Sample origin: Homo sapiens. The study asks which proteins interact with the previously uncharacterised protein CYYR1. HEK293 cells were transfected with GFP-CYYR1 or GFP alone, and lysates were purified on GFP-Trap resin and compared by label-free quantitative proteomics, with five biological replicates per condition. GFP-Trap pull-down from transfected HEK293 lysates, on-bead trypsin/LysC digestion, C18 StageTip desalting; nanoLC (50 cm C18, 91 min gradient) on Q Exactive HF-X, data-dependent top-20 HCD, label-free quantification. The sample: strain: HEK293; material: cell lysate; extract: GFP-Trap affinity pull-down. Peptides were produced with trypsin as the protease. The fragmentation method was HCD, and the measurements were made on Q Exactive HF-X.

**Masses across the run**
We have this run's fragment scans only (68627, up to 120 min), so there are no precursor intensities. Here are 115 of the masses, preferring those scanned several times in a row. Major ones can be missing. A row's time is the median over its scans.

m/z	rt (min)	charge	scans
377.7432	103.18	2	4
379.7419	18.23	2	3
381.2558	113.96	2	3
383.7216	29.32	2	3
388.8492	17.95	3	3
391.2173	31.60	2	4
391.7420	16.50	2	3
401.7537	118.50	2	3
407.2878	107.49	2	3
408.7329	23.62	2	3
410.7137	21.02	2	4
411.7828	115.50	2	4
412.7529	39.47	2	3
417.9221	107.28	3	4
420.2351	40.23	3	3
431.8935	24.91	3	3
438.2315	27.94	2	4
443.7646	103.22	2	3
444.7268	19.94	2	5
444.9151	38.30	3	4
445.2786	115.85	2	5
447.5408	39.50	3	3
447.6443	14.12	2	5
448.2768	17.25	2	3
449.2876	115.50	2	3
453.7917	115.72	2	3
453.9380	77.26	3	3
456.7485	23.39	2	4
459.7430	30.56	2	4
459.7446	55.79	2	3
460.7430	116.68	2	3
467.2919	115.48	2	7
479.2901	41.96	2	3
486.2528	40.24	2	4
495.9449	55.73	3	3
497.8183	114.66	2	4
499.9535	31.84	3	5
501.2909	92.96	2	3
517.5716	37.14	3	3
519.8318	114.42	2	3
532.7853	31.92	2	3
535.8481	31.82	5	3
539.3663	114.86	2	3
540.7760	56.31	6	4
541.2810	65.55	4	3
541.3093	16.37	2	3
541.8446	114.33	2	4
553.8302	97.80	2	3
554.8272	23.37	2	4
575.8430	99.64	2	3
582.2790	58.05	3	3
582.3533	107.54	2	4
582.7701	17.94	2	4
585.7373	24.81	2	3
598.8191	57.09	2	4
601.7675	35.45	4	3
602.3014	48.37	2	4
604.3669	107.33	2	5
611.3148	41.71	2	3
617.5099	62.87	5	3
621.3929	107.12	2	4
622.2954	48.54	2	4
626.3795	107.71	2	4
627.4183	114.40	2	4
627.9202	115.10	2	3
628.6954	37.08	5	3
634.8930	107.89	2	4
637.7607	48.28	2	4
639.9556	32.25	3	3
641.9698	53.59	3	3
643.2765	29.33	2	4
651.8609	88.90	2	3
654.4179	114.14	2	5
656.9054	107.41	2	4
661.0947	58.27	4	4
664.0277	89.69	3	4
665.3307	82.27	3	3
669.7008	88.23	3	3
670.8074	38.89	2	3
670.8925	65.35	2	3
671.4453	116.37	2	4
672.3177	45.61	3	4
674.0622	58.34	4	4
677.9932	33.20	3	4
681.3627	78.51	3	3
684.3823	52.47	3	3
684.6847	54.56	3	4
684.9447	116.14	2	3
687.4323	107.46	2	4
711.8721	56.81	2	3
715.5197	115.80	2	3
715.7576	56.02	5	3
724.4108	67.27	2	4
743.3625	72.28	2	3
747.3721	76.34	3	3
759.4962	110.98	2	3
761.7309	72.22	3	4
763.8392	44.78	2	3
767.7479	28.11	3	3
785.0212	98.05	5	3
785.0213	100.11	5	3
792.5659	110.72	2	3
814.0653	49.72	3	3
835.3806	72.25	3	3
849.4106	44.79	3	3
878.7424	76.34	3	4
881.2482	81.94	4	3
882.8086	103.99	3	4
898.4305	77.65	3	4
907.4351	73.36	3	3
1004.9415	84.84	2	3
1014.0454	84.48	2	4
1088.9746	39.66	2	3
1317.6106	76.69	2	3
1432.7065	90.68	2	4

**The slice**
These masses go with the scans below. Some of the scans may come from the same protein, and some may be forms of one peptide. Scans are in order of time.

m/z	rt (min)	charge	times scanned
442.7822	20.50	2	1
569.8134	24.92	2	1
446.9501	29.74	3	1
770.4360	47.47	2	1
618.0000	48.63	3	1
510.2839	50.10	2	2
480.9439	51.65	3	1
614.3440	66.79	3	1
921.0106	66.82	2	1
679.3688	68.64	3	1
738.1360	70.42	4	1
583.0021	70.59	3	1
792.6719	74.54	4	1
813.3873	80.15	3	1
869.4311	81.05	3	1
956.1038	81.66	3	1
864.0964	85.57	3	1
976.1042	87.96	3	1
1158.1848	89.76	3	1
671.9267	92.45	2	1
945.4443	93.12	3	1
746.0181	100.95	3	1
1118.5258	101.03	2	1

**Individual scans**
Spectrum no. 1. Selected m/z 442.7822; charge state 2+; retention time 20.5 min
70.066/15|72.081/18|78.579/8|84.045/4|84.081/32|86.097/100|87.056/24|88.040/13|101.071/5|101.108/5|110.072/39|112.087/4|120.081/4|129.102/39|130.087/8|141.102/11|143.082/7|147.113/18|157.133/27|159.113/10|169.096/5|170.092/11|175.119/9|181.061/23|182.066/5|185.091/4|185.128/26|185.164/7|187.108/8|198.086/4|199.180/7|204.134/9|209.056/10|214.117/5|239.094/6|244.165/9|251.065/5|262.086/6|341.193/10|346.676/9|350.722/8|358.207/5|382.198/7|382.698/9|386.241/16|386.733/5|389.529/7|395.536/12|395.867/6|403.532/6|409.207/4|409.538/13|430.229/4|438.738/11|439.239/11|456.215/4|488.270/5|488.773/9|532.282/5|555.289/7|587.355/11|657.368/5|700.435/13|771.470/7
Ion assignments: 70.066 = imm(P), 84.081 = imm(K-NH3), 86.097 = imm(L/I), 87.056 = imm(N), 101.108 = imm(K), 129.102 = y1-H2O, 130.087 = y1-NH3, 147.113 = y1, 157.133 = a2, 185.128 = b2, 244.165 = y2, 350.722 = y6++, 358.207 = y3, 386.241 = y7++, 587.355 = y5, 700.435 = y6, 771.470 = y7
Putative IDs:
- IALTKNPK | 95%
Source protein: Mitogen-activated protein kinase kinase kinase kinase 5 (MAP4K5, Q9Y4K4) (or a close relative)

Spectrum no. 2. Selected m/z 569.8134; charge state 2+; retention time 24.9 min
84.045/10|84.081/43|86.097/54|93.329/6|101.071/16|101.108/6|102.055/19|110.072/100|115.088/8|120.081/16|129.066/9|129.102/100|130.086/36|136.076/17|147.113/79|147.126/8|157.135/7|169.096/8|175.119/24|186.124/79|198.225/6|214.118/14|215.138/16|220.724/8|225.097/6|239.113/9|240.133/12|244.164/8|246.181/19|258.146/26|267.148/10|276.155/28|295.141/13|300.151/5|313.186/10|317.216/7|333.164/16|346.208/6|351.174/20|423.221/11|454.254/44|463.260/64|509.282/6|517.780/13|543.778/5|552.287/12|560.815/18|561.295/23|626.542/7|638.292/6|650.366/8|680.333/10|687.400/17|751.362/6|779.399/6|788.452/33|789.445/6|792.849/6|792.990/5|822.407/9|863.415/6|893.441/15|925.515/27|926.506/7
Ion assignments: 84.045 = imm(E-H2O), 84.081 = imm(K-NH3), 86.097 = imm(L/I), 101.108 = imm(K), 102.055 = imm(E), 110.072 = imm(H), 129.102 = y1-H2O, 130.086 = y1-NH3, 147.113 = y1, 186.124 = a2, 214.118 = b2, 239.113 = int(HT), 246.181 = y2, 317.216 = y3, 333.164 = b3-H2O, 351.174 = b3, 454.254 = y9-H2O++, 463.260 = y9++, 560.815 = prec-H2O++, 561.295 = prec-NH3++, 638.292 = b6, 687.400 = y7, 751.362 = b7, 788.452 = y8, 822.407 = b8, 893.441 = b9, 925.515 = y9
Putative IDs:
- NVHTGELAAVK | 99%
Source protein: Mitogen-activated protein kinase kinase kinase kinase 5 (MAP4K5, Q9Y4K4)

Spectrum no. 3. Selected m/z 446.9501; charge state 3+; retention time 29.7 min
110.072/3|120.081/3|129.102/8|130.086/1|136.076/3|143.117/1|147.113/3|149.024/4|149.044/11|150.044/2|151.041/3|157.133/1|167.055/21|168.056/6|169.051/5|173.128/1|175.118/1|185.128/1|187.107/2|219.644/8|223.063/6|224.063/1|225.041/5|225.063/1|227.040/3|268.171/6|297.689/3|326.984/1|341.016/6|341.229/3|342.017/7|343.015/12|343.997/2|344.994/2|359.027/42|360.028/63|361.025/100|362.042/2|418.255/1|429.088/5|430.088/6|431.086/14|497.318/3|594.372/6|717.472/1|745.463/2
Ion assignments: 175.118 = y1, 219.644 = b4++, 268.171 = b5++, 297.689 = y5++, 341.229 = b3, 497.318 = y4, 594.372 = y5, 717.472 = a7, 745.463 = b7
Putative IDs:
- RAIPPPLPPKPR | 90%
Source protein: Mitogen-activated protein kinase kinase kinase kinase 5 (MAP4K5, Q9Y4K4)

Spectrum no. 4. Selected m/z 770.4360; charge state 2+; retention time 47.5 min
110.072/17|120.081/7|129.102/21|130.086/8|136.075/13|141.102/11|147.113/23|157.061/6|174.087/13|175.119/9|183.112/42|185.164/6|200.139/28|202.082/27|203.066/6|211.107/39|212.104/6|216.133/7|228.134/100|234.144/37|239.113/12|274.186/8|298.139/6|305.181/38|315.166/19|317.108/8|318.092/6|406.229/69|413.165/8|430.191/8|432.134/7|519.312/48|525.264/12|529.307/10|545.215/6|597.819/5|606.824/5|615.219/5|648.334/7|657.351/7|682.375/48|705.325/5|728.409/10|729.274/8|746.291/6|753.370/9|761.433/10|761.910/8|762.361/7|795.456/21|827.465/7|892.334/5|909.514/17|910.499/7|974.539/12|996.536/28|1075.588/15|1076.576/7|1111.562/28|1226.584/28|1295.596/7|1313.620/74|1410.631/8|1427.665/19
Ion assignments: 110.072 = imm(H), 120.081 = imm(F), 175.119 = y1, 529.307 = y5, 597.819 = y11-H2O++, 606.824 = y11++, 657.351 = y12++, 728.409 = y7, 761.433 = prec-H2O++, 827.465 = y8, 974.539 = y9, 1075.588 = y10
Putative IDs:
- LLTHTFVAQPGLSR | 90%
Source protein: Mitogen-activated protein kinase kinase kinase kinase 5 (MAP4K5, Q9Y4K4)
Likely interfering peptide: INSDDSNLYLTASK/2 at m/z 770.88, with 147.113 = y1, 228.134 = b2, 234.144 = y2, 305.181 = y3, 315.166 = b3, 406.229 = y4, 430.191 = b4, 519.312 = y5, 545.215 = b5, 682.375 = y6, 746.291 = b7, 795.456 = y7, 996.536 = y9, 1111.562 = y10, 1226.584 = y11, 1313.620 = y12, 1427.665 = y13

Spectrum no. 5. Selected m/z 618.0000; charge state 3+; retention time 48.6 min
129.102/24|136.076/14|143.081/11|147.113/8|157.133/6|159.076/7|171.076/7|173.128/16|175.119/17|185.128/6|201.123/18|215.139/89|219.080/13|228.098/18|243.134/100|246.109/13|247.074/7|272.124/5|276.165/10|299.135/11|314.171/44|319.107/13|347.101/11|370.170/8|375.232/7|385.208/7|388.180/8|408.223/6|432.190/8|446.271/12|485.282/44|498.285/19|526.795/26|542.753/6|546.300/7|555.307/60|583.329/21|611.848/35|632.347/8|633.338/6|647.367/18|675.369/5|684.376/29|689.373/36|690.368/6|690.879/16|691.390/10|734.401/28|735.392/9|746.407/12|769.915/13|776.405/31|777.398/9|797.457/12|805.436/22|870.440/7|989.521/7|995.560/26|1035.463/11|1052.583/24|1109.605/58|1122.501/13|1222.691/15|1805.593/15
Ion assignments: 143.081 = int(AA), 157.133 = int(AL-CO), 159.076 = int(AS), 173.128 = int(VT-CO), 175.119 = y1, 185.128 = int(AL), 201.123 = int(VT), 215.139 = a2, 228.098 = int(ASS-H2O), 243.134 = b2, 246.109 = int(ASS), 272.124 = int(EAA), 276.165 = y2, 314.171 = b3, 375.232 = y3, 385.208 = b4, 446.271 = y4, 498.285 = y9++, 526.795 = y10++, 546.300 = y11-H2O++, 555.307 = y11++, 583.329 = y5, 611.848 = y12++, 647.367 = y13++, 684.376 = y6, 690.879 = y14++, 734.401 = y15++, 769.915 = y16++, 797.457 = y7, 805.436 = y17++, 995.560 = y9, 1052.583 = y10, 1109.605 = y11, 1222.691 = y12
Putative IDs:
- LEAASSALGGPTLTHAVTR | 99%
Source protein: Ubiquitin carboxyl-terminal hydrolase 24 (USP24, Q9UPU5)

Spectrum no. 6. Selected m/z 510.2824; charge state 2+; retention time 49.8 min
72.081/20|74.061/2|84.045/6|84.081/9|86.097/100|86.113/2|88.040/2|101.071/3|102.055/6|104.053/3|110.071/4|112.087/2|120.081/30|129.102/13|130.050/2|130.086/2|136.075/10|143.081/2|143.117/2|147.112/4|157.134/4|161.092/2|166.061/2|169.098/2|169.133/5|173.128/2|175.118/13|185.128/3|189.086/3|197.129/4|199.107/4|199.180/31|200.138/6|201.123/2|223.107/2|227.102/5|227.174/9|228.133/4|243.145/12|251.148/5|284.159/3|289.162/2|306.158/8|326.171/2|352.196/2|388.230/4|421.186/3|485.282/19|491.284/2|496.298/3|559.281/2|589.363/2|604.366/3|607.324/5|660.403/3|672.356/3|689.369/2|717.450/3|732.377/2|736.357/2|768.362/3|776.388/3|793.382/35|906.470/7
Ion assignments: 74.061 = imm(T), 84.045 = imm(E-H2O), 86.097 = imm(L/I), 102.055 = imm(E), 104.053 = imm(M), 112.087 = imm(R-NH3), 161.092 = int(TS-CO), 173.128 = int(SL-CO), 175.118 = y1, 189.086 = int(TS), 199.180 = a2, 201.123 = int(SL), 227.174 = b2, 306.158 = y2, 607.324 = y5, 736.357 = y6, 793.382 = y7, 906.470 = y8
Putative IDs:
- ILGETSLMR | 99%
Source protein: Serine/threonine-protein kinase Chk2 (CHEK2, O96017)

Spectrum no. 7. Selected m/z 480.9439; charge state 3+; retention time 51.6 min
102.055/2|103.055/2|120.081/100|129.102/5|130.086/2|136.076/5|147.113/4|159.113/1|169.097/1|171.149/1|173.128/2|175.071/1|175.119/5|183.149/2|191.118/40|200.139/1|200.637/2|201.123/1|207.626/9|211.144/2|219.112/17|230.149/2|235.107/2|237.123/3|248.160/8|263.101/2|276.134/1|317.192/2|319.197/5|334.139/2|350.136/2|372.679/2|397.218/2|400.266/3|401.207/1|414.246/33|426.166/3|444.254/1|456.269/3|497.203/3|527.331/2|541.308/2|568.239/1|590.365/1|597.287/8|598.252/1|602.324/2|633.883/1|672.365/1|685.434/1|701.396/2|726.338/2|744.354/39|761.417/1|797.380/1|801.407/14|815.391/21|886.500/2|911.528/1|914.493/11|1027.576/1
Ion assignments: 102.055 = imm(E), 175.071 = b2, 175.119 = y1, 207.626 = y4++, 317.192 = y3, 397.218 = y4-NH3, 401.207 = b7++, 414.246 = y4, 444.254 = b4, 527.331 = y5, 633.883 = y11++, 672.365 = b6, 801.407 = b7, 886.500 = a8, 914.493 = b8, 1027.576 = b9
Putative IDs:
- SSIRVEEIIPAAR | 99%
Source protein: Ubiquitin carboxyl-terminal hydrolase 24 (USP24, Q9UPU5)
Likely interfering peptide: FAFDYATK/2 at m/z 481.73, with 147.113 = y1, 219.112 = b2, 248.160 = y2, 319.197 = y3, 597.287 = y5, 744.354 = y6, 815.391 = y7

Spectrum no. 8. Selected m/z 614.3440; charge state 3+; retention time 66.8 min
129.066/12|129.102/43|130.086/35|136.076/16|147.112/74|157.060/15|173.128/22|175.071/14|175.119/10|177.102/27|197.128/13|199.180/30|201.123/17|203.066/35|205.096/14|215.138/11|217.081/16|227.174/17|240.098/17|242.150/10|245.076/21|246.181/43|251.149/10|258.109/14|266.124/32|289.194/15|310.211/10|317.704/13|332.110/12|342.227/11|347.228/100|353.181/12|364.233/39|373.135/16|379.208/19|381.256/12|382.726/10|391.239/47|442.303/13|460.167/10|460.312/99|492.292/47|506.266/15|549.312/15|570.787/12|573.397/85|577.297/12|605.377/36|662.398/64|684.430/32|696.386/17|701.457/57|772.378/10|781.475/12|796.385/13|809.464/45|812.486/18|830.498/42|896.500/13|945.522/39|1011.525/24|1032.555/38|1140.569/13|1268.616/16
Ion assignments: 129.102 = y1-H2O, 130.086 = y1-NH3, 147.112 = y1, 173.128 = int(TV-CO), 175.071 = int(SD-CO), 177.102 = int(GF-CO), 197.128 = int(LT-H2O), 199.180 = a2, 201.123 = int(TV), 203.066 = int(SD), 205.096 = int(GF), 215.138 = int(LT), 217.081 = int(DE-CO), 227.174 = b2, 240.098 = int(EQ-H2O), 242.150 = int(QL), 245.076 = int(DE), 246.181 = y2, 251.149 = int(LH), 258.109 = int(EQ), 266.124 = int(HQ), 332.110 = int(SDE), 342.227 = y6-H2O++, 347.228 = y3, 364.233 = b3, 373.135 = int(DEQ), 379.208 = int(LHQ), 442.303 = y4-H2O, 460.167 = int(SDEQ), 460.312 = y4, 492.292 = b4, 506.266 = b9++, 570.787 = b10++, 573.397 = y5, 605.377 = b5, 662.398 = b6, 684.430 = y6-NH3, 701.457 = y6, 781.475 = a7, 809.464 = b7, 812.486 = y7-H2O, 830.498 = y7, 896.500 = b8, 945.522 = y8, 1011.525 = b9, 1032.555 = y9, 1140.569 = b10, 1268.616 = b11
Putative IDs:
- LLHQLGFSDEQILTVK | 99%
Source protein: Ubiquitin carboxyl-terminal hydrolase 24 (USP24, Q9UPU5)

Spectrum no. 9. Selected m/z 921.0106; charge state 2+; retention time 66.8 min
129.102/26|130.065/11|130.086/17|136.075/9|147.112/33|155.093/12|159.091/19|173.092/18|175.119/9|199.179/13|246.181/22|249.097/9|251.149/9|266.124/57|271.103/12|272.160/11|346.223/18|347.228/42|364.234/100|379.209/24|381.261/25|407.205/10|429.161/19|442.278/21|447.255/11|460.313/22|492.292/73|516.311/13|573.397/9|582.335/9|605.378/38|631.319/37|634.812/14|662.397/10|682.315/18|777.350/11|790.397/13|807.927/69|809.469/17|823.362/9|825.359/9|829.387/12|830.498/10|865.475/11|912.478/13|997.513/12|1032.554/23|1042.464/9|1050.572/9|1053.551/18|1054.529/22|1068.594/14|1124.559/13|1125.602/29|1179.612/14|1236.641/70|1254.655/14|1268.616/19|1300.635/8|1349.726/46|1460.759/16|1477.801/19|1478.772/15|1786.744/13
Same neutral mass as scan 8, at another charge and at about the same time. Recurring here: scan 8's b11, y1, y2, y3, y4, y5, y7 and y9.
Ion assignments: 129.102 = y1-H2O, 130.086 = y1-NH3, 147.112 = y1, 199.179 = a2, 246.181 = y2, 251.149 = int(LH), 266.124 = int(HQ), 346.223 = b3-H2O, 347.228 = y3, 364.234 = b3, 379.209 = int(LHQ), 460.313 = y4, 492.292 = b4, 573.397 = y5, 605.378 = b5, 634.812 = b11++, 662.397 = b6, 807.927 = y14++, 809.469 = b7, 830.498 = y7, 1032.554 = y9, 1179.612 = y10, 1236.641 = y11, 1268.616 = b11, 1349.726 = y12, 1460.759 = y13-NH3, 1477.801 = y13
Putative IDs:
- LLHQLGFSDEQILTVK | 99%
Source protein: Ubiquitin carboxyl-terminal hydrolase 24 (USP24, Q9UPU5)

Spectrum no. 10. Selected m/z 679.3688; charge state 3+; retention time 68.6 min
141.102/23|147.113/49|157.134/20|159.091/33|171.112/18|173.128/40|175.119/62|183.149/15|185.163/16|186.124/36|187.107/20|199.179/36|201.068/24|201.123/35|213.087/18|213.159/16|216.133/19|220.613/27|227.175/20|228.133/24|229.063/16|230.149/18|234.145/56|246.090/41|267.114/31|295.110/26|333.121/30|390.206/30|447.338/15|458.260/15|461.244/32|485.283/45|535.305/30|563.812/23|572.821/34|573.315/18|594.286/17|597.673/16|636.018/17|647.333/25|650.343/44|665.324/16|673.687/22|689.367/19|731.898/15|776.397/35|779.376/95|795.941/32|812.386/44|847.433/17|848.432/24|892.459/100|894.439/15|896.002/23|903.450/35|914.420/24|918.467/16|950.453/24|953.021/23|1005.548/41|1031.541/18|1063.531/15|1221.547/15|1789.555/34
Ion assignments: 147.113 = y1, 173.128 = int(SL-CO), 199.179 = int(LI-CO), 201.123 = int(SL), 216.133 = y2-H2O, 227.175 = int(LI), 229.063 = b2-NH3, 230.149 = int(TK), 234.145 = y2, 246.090 = b2, 333.121 = b3, 458.260 = int(SLKE), 535.305 = y5, 563.812 = b10-H2O++, 572.821 = b10++, 597.673 = y16+++, 650.343 = y6, 673.687 = prec-NH3+++, 731.898 = y13++, 779.376 = y7, 795.941 = y14++, 892.459 = y8, 896.002 = y16++, 903.450 = b8, 953.021 = y17++, 1005.548 = y9, 1031.541 = b9
Putative IDs:
- MNSLKEVTKLIEDSTLSK | 99%
Source protein: Ubiquitin carboxyl-terminal hydrolase 24 (USP24, Q9UPU5)

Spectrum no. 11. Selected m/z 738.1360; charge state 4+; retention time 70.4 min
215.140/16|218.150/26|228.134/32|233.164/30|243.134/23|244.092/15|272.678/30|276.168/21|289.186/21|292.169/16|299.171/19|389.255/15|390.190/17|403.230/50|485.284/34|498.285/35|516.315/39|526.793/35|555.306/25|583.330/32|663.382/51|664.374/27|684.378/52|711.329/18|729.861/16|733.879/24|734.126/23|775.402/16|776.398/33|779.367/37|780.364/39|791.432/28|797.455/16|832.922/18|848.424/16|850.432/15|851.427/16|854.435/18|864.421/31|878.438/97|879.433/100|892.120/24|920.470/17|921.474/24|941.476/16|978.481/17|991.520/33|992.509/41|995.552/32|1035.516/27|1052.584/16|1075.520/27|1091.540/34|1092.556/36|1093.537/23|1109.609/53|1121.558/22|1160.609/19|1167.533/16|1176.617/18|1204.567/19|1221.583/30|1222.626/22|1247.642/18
Against scan 5, this peptide measures about 1097.54 Da heavier. The peaks in common include that scan's y6, y7, y9, y9++, y10, y10++, y11 and y11++.
Ion assignments: 228.134 = int(LGG), 276.168 = b2, 292.169 = y5++, 299.171 = int(ALGG), 389.255 = b3, 498.285 = y9++, 526.793 = y10++, 555.306 = y11++, 583.330 = y5, 684.378 = y6, 733.879 = prec-NH3++++, 734.126 = prec-NH3++++ isotope, 776.398 = b14-H2O++, 797.455 = y7, 854.435 = y25+++, 864.421 = b16++, 892.120 = b26+++, 995.552 = y9, 1052.584 = y10, 1109.609 = y11
Putative IDs:
- KFIADCYTRLEAASSALGGPTLTHAVTR | 90%
Source protein: Ubiquitin carboxyl-terminal hydrolase 24 (USP24, Q9UPU5)

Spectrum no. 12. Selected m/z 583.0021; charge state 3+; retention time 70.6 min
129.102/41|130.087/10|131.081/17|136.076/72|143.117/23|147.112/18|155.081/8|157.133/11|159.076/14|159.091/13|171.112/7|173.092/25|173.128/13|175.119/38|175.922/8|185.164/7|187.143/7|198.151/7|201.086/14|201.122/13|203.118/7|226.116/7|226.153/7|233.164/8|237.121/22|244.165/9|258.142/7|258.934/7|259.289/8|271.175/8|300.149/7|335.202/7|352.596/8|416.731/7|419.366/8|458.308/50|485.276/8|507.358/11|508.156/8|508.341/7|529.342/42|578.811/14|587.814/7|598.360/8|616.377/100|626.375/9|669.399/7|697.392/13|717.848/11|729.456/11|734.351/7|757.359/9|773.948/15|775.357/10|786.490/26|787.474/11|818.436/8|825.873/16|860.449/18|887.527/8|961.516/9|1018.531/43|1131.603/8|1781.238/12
Ion assignments: 131.081 = int(TG-CO), 136.076 = imm(Y), 143.117 = int(GL-CO), 159.076 = int(TG), 171.112 = int(GL), 173.092 = a2, 173.128 = int(LS-CO), 175.119 = y1, 201.086 = b2, 201.122 = int(LS), 258.142 = int(GLS), 271.175 = y2-NH3, 458.308 = y4, 529.342 = y5, 598.360 = y6-H2O, 616.377 = y6, 669.399 = a7, 697.392 = b7, 729.456 = y7, 773.948 = y15++, 786.490 = y8, 860.449 = b8, 887.527 = y9, 961.516 = b9, 1018.531 = b10, 1131.603 = b11
Putative IDs:
- AEGLRGIYTGLSAGLLR | 99%
Source protein: Mitochondrial 2-oxoglutarate/malate carrier protein (SLC25A11, Q02978)

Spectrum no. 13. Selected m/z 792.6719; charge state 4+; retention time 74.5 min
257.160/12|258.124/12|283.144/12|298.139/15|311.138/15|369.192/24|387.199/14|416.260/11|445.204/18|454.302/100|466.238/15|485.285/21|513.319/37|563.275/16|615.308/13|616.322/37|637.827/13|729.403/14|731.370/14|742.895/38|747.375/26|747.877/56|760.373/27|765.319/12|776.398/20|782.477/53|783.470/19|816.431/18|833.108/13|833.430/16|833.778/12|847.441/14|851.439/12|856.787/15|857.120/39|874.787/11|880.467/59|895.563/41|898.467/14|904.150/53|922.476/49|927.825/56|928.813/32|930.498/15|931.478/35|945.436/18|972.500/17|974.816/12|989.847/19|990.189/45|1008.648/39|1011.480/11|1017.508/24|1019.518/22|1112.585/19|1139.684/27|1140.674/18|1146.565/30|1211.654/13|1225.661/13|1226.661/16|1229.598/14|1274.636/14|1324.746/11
Ion assignments: 257.160 = y5++, 258.124 = int(WA), 369.192 = b3-H2O, 387.199 = b3, 416.260 = y4, 513.319 = y5, 615.308 = y18+++, 616.322 = y6, 637.827 = y12++, 729.403 = y7, 742.895 = y14++, 816.431 = y8, 833.108 = y24+++, 833.430 = b17-H2O++, 851.439 = b25+++, 856.787 = y25+++, 857.120 = y25+++ isotope, 880.467 = y26+++, 904.150 = y27+++, 922.476 = y18++, 927.825 = y28+++, 930.498 = y9, 989.847 = y29+++, 990.189 = y29+++ isotope, 1017.508 = y10, 1112.585 = b11, 1146.565 = y11, 1211.654 = y23-H2O++, 1225.661 = b12, 1226.661 = b12 isotope, 1274.636 = y12, 1324.746 = b13
Putative IDs:
- LSWAAAAGRLDLVGSSQPIKESNSLCPAGIR | 99%
Source protein: Ubiquitin carboxyl-terminal hydrolase 24 (USP24, Q9UPU5)
Likely interfering peptide: ASTNAMLISAGLPPLK/2 at m/z 792.45, with 445.204 = b5, 454.302 = y4, 782.477 = y8, 895.563 = y9, 1008.648 = y10, 1139.684 = y11

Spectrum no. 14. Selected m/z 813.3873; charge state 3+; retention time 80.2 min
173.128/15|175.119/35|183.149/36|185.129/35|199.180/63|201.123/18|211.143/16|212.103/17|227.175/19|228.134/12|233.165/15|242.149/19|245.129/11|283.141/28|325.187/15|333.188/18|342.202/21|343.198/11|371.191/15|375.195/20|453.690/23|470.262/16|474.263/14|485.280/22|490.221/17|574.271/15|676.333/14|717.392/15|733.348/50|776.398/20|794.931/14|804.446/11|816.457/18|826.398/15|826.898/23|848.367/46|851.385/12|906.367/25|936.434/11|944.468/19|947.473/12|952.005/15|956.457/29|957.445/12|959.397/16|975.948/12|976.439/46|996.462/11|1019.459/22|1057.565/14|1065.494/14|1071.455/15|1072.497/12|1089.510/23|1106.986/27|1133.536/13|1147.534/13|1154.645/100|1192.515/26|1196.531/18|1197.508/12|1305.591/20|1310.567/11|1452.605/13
Ion assignments: none made
Putative IDs: unknown

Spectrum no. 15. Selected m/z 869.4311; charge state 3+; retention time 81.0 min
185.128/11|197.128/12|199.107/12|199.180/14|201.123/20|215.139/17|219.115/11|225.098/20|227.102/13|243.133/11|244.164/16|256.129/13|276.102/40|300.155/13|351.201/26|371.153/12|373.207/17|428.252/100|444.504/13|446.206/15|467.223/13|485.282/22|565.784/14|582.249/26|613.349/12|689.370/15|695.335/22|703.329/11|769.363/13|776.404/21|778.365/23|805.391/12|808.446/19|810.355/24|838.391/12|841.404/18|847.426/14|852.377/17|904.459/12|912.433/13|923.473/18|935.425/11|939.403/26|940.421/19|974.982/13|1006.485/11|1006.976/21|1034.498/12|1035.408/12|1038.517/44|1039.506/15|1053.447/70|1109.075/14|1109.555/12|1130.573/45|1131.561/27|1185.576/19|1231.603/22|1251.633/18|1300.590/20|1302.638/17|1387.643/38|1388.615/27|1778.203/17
Ion assignments: 256.129 = int(SPA), 276.102 = b3, 428.252 = y4, 446.206 = b5, 565.784 = y10++, 703.329 = int(PESFIE), 935.425 = b10, 1006.485 = b11, 1130.573 = y10, 1231.603 = y11, 1302.638 = y12
Putative IDs:
- GAM[+15.9949]VASFSPAAGQLATPESFIEPPSK | 90%
Source protein: mRNA-decapping enzyme 1A (DCP1A, Q9NPI6)
Likely interfering peptide: SHELDIDENPASDFDDSGSLLGFK/3 at m/z 870.06, with 225.098 = b2, 351.201 = y3, 467.223 = b4, 582.249 = b5, 695.335 = b6, 939.403 = b8, 1053.447 = b9, 1185.576 = y11, 1387.643 = y13

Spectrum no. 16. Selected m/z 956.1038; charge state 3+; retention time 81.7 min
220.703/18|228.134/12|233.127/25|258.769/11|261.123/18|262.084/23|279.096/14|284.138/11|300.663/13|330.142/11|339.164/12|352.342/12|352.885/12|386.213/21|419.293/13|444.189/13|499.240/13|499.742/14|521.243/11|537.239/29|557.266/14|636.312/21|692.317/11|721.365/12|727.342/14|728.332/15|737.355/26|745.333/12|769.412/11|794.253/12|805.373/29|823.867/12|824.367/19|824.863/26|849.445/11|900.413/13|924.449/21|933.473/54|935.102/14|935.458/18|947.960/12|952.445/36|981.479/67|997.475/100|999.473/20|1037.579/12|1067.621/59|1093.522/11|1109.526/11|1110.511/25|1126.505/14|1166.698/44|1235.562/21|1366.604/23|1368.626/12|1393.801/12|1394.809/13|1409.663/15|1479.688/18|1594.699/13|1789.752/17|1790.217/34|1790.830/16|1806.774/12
Ion assignments: 279.096 = b2, 386.213 = y4-CH4SO, 499.240 = y9++, 499.742 = y9++ isotope, 537.239 = y5, 636.312 = y6, 737.355 = y7, 805.373 = b6, 900.413 = y8, 924.449 = a7, 933.473 = y9-CH4SO, 952.445 = b7, 997.475 = y9, 1109.526 = y18++, 1126.505 = y10, 1235.562 = b9, 1366.604 = b10, 1479.688 = b11
Putative IDs:
- YDEQIRFPWMLNM[+15.9949]EPYTVSGM[+15.9949]AR | 98%
Source protein: Ubiquitin carboxyl-terminal hydrolase 24 (USP24, Q9UPU5)

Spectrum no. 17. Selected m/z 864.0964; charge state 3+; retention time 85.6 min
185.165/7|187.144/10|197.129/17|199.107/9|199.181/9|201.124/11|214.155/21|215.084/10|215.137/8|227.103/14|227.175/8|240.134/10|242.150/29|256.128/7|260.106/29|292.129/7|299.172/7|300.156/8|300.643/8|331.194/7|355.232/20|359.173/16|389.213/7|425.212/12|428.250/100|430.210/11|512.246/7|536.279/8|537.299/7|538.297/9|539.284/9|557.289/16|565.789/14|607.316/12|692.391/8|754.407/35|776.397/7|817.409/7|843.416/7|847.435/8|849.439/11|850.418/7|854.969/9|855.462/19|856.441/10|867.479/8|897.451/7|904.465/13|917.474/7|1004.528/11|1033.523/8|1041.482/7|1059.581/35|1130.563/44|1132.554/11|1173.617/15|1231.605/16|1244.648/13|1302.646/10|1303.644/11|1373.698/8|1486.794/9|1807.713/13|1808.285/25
Relative to scan 15, this peptide measures about 16.00 Da lighter. Shared peaks include scan 15's y4, y10, y10++, y11 and y12. Shifted by that mass: that scan's b5 to 430.210.
Ion assignments: 240.134 = int(PAA), 256.128 = int(SPA), 260.106 = b3, 299.172 = int(GQL), 331.194 = y3, 359.173 = b4, 425.212 = int(PAAGQ), 428.250 = y4, 430.210 = b5, 538.297 = int(PAAGQL), 539.284 = y5-H2O, 557.289 = y5, 565.789 = y10++, 607.316 = y11-H2O++, 904.465 = y8, 1033.523 = y9, 1130.563 = y10, 1231.605 = y11, 1302.646 = y12, 1303.644 = y12 isotope
Putative IDs:
- GAMVASFSPAAGQLATPESFIEPPSK | 90%
Source protein: mRNA-decapping enzyme 1A (DCP1A, Q9NPI6)

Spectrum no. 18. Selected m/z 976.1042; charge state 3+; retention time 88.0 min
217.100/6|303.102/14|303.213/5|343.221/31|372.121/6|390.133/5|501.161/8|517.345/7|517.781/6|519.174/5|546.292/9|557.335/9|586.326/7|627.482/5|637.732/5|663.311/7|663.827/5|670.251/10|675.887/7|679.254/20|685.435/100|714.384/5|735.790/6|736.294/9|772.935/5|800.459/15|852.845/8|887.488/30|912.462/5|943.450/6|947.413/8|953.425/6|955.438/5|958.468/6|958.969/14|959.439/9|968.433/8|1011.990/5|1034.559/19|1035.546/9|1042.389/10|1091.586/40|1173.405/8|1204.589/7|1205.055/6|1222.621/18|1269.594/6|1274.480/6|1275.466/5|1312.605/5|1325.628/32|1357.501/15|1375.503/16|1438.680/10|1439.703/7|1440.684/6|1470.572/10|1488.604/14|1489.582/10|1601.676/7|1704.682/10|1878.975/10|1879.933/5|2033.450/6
Ion assignments: 217.100 = int(LC), 303.102 = b2, 303.213 = y2, 343.221 = y6++, 372.121 = b3-H2O, 390.133 = b3, 501.161 = b4-H2O, 517.345 = y4, 517.781 = y9++, 519.174 = b4, 546.292 = y10++, 637.732 = b10++, 663.311 = y12++, 679.254 = b11-H2O++, 685.435 = y6, 735.790 = b12-H2O++, 736.294 = b12-NH3++, 800.459 = y7, 852.845 = b14++, 887.488 = y8, 1034.559 = y9, 1042.389 = b8, 1091.586 = y10, 1173.405 = b9, 1204.589 = y21++, 1222.621 = y11, 1274.480 = b10, 1312.605 = y23++, 1325.628 = y12, 1357.501 = b11-H2O, 1375.503 = b11, 1470.572 = b12-H2O, 1488.604 = b12, 1601.676 = b13, 1704.682 = b14
Putative IDs:
- [+42.0106]-MESEEEQHMTTLLCMGFSDPATIRK | 99%
Source protein: Ubiquitin carboxyl-terminal hydrolase 24 (USP24, Q9UPU5)

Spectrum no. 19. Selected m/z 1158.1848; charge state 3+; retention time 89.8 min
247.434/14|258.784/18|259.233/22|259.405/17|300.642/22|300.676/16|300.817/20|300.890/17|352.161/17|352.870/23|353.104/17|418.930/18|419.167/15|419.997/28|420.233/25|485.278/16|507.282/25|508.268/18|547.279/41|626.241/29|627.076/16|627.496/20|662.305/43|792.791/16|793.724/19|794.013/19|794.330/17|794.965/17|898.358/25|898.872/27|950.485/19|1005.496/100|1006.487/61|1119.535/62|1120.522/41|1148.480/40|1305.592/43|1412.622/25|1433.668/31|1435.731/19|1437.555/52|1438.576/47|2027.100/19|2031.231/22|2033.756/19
Ion assignments: 547.279 = y6, 662.305 = y7, 1005.496 = y10, 1119.535 = y11, 1148.480 = b10, 1433.668 = y13
Putative IDs:
- ETEARDEM[+15.9949]GLSSDPNFMLQWNPFVDGANTGK | 90%
Source protein: Mitogen-activated protein kinase kinase kinase kinase 5 (MAP4K5, Q9Y4K4)

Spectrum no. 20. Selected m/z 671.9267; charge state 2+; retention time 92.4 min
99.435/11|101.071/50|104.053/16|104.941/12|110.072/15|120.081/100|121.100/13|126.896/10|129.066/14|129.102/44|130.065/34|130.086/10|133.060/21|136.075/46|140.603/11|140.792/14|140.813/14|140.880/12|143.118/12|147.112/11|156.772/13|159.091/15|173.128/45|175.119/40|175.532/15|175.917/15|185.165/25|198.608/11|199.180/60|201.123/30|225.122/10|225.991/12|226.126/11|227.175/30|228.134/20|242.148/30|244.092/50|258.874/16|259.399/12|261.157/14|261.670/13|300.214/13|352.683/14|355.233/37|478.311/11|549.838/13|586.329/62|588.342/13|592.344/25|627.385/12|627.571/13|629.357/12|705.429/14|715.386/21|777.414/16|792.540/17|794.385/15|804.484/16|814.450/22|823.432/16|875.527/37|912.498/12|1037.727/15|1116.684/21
Ion assignments: 101.071 = imm(Q), 120.081 = imm(F), 129.102 = y1-H2O, 130.086 = y1-NH3, 147.112 = y1, 199.180 = a2, 201.123 = y2-NH3, 227.175 = b2, 355.233 = b3, 592.344 = y5, 705.429 = y6, 804.484 = y7, 875.527 = y8, 1116.684 = y10
Putative IDs:
- IIQLAVINFLAK | 99%
Source protein: Abnormal spindle-like microcephaly-associated protein (ASPM, Q8IZT6)

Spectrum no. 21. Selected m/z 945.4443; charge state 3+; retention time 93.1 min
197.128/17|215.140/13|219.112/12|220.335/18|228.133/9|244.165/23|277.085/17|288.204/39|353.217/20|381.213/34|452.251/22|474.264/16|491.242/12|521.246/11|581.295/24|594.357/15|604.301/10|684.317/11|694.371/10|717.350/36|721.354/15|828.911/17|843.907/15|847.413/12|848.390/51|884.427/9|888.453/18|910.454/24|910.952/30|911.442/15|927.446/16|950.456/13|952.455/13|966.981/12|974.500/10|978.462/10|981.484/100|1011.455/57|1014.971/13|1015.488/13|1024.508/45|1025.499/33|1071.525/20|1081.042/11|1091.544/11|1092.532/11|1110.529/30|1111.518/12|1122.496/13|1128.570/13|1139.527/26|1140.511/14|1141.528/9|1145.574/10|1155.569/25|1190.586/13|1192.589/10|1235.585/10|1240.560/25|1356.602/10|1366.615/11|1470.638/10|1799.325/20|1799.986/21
Relative to scan 16, this peptide measures about 31.98 Da lighter. The peaks in common include scan 16's b7, b9 and b10.
Ion assignments: 491.242 = y9++, 521.246 = y5, 721.354 = y7, 884.427 = y8, 952.455 = b7, 981.484 = y9, 1015.488 = y17++, 1092.532 = y10-H2O, 1110.529 = y10, 1141.528 = y19-NH3++, 1235.585 = b9, 1366.615 = b10
Putative IDs:
- YDEQIRFPWMLNMEPYTVSGMAR | 90%
Source protein: Ubiquitin carboxyl-terminal hydrolase 24 (USP24, Q9UPU5)

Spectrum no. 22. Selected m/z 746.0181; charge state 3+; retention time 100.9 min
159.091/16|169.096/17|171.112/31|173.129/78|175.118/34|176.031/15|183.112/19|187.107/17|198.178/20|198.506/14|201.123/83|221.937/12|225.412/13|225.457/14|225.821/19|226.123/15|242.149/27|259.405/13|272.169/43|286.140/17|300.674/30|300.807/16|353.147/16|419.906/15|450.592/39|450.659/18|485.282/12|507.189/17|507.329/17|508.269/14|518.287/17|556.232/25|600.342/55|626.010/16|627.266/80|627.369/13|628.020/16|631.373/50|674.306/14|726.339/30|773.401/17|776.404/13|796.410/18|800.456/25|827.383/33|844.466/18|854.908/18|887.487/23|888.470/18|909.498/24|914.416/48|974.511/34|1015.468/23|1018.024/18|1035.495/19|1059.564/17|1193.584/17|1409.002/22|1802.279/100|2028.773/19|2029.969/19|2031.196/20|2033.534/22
Ion assignments: 171.112 = b2, 175.118 = y1, 556.232 = y4, 627.266 = y5, 726.339 = y6, 827.383 = y7, 914.416 = y8, 1015.468 = y9
Putative IDs:
- VAIQTMEVSDFTSTVACFMR | 90%
Source protein: Ubiquitin carboxyl-terminal hydrolase 24 (USP24, Q9UPU5)

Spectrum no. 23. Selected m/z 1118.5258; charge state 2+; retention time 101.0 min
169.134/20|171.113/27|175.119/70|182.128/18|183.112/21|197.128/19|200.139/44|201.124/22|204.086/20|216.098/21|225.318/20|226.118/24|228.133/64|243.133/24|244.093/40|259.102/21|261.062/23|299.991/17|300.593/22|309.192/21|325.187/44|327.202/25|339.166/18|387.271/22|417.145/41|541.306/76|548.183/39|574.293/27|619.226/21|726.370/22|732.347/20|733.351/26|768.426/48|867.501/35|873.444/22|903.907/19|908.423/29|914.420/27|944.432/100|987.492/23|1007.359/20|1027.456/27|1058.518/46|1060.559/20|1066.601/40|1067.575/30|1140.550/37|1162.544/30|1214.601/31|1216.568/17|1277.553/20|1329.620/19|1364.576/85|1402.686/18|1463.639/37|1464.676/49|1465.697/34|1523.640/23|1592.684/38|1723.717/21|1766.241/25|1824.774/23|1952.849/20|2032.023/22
Same neutral mass as scan 22, in a different charge state and at about the same time. Recurring here: that scan's b2, y1 and y8.
Ion assignments: 171.113 = b2, 175.119 = y1, 732.347 = y13++, 903.907 = y16-H2O++, 914.420 = y8, 1162.544 = y10, 1277.553 = y11, 1364.576 = y12, 1463.639 = y13, 1592.684 = y14, 1723.717 = y15, 1824.774 = y16, 1952.849 = y17
Putative IDs:
- VAIQTMEVSDFTSTVACFMR | 99%
Source protein: Ubiquitin carboxyl-terminal hydrolase 24 (USP24, Q9UPU5)

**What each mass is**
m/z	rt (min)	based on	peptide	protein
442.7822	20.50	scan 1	IALTKNPK	MAP4K5 (or a close relative)
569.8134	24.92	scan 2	NVHTGELAAVK	MAP4K5
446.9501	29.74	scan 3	RAIPPPLPPKPR	MAP4K5
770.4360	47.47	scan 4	LLTHTFVAQPGLSR	MAP4K5
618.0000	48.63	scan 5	LEAASSALGGPTLTHAVTR	USP24
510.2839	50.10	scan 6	ILGETSLMR	CHEK2
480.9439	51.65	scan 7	SSIRVEEIIPAAR	USP24
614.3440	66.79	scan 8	LLHQLGFSDEQILTVK	USP24
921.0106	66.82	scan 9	LLHQLGFSDEQILTVK	USP24
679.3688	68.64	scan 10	MNSLKEVTKLIEDSTLSK	USP24
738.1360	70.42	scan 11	KFIADCYTRLEAASSALGGPTLTHAVTR	USP24
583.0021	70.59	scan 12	AEGLRGIYTGLSAGLLR	SLC25A11
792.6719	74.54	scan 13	LSWAAAAGRLDLVGSSQPIKESNSLCPAGIR	USP24
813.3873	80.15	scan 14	unassigned	-
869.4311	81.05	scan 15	GAM[+15.9949]VASFSPAAGQLATPESFIEPPSK	DCP1A
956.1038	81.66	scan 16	YDEQIRFPWMLNM[+15.9949]EPYTVSGM[+15.9949]AR	USP24
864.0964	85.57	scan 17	GAMVASFSPAAGQLATPESFIEPPSK	DCP1A
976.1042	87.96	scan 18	[+42.0106]-MESEEEQHMTTLLCMGFSDPATIRK	USP24
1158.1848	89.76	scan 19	ETEARDEM[+15.9949]GLSSDPNFMLQWNPFVDGANTGK	MAP4K5
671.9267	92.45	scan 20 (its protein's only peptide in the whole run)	IIQLAVINFLAK	ASPM (rests on one peptide)
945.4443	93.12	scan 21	YDEQIRFPWMLNMEPYTVSGMAR	USP24
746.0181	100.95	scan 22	VAIQTMEVSDFTSTVACFMR	USP24
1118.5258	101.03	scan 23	VAIQTMEVSDFTSTVACFMR	USP24

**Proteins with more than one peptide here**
- Scans 1, 2, 3, 4 and 19: 5 peptides of Mitogen-activated protein kinase kinase kinase kinase 5 (MAP4K5, Q9Y4K4). These scans cover residues 39-49, 256-263, 271-284, 351-381 and 386-397 of its 846 residues. 1 of the peptides could also come from a close relative.
- Scans 5, 7, 8, 9, 10, 11, 13, 16, 18, 21, 22 and 23: 9 peptides of Ubiquitin carboxyl-terminal hydrolase 24 (USP24, Q9UPU5). These scans cover residues 1-25, 404-421, 868-895, 1018-1033, 1304-1367 and 1900-1922 of its 2620 residues.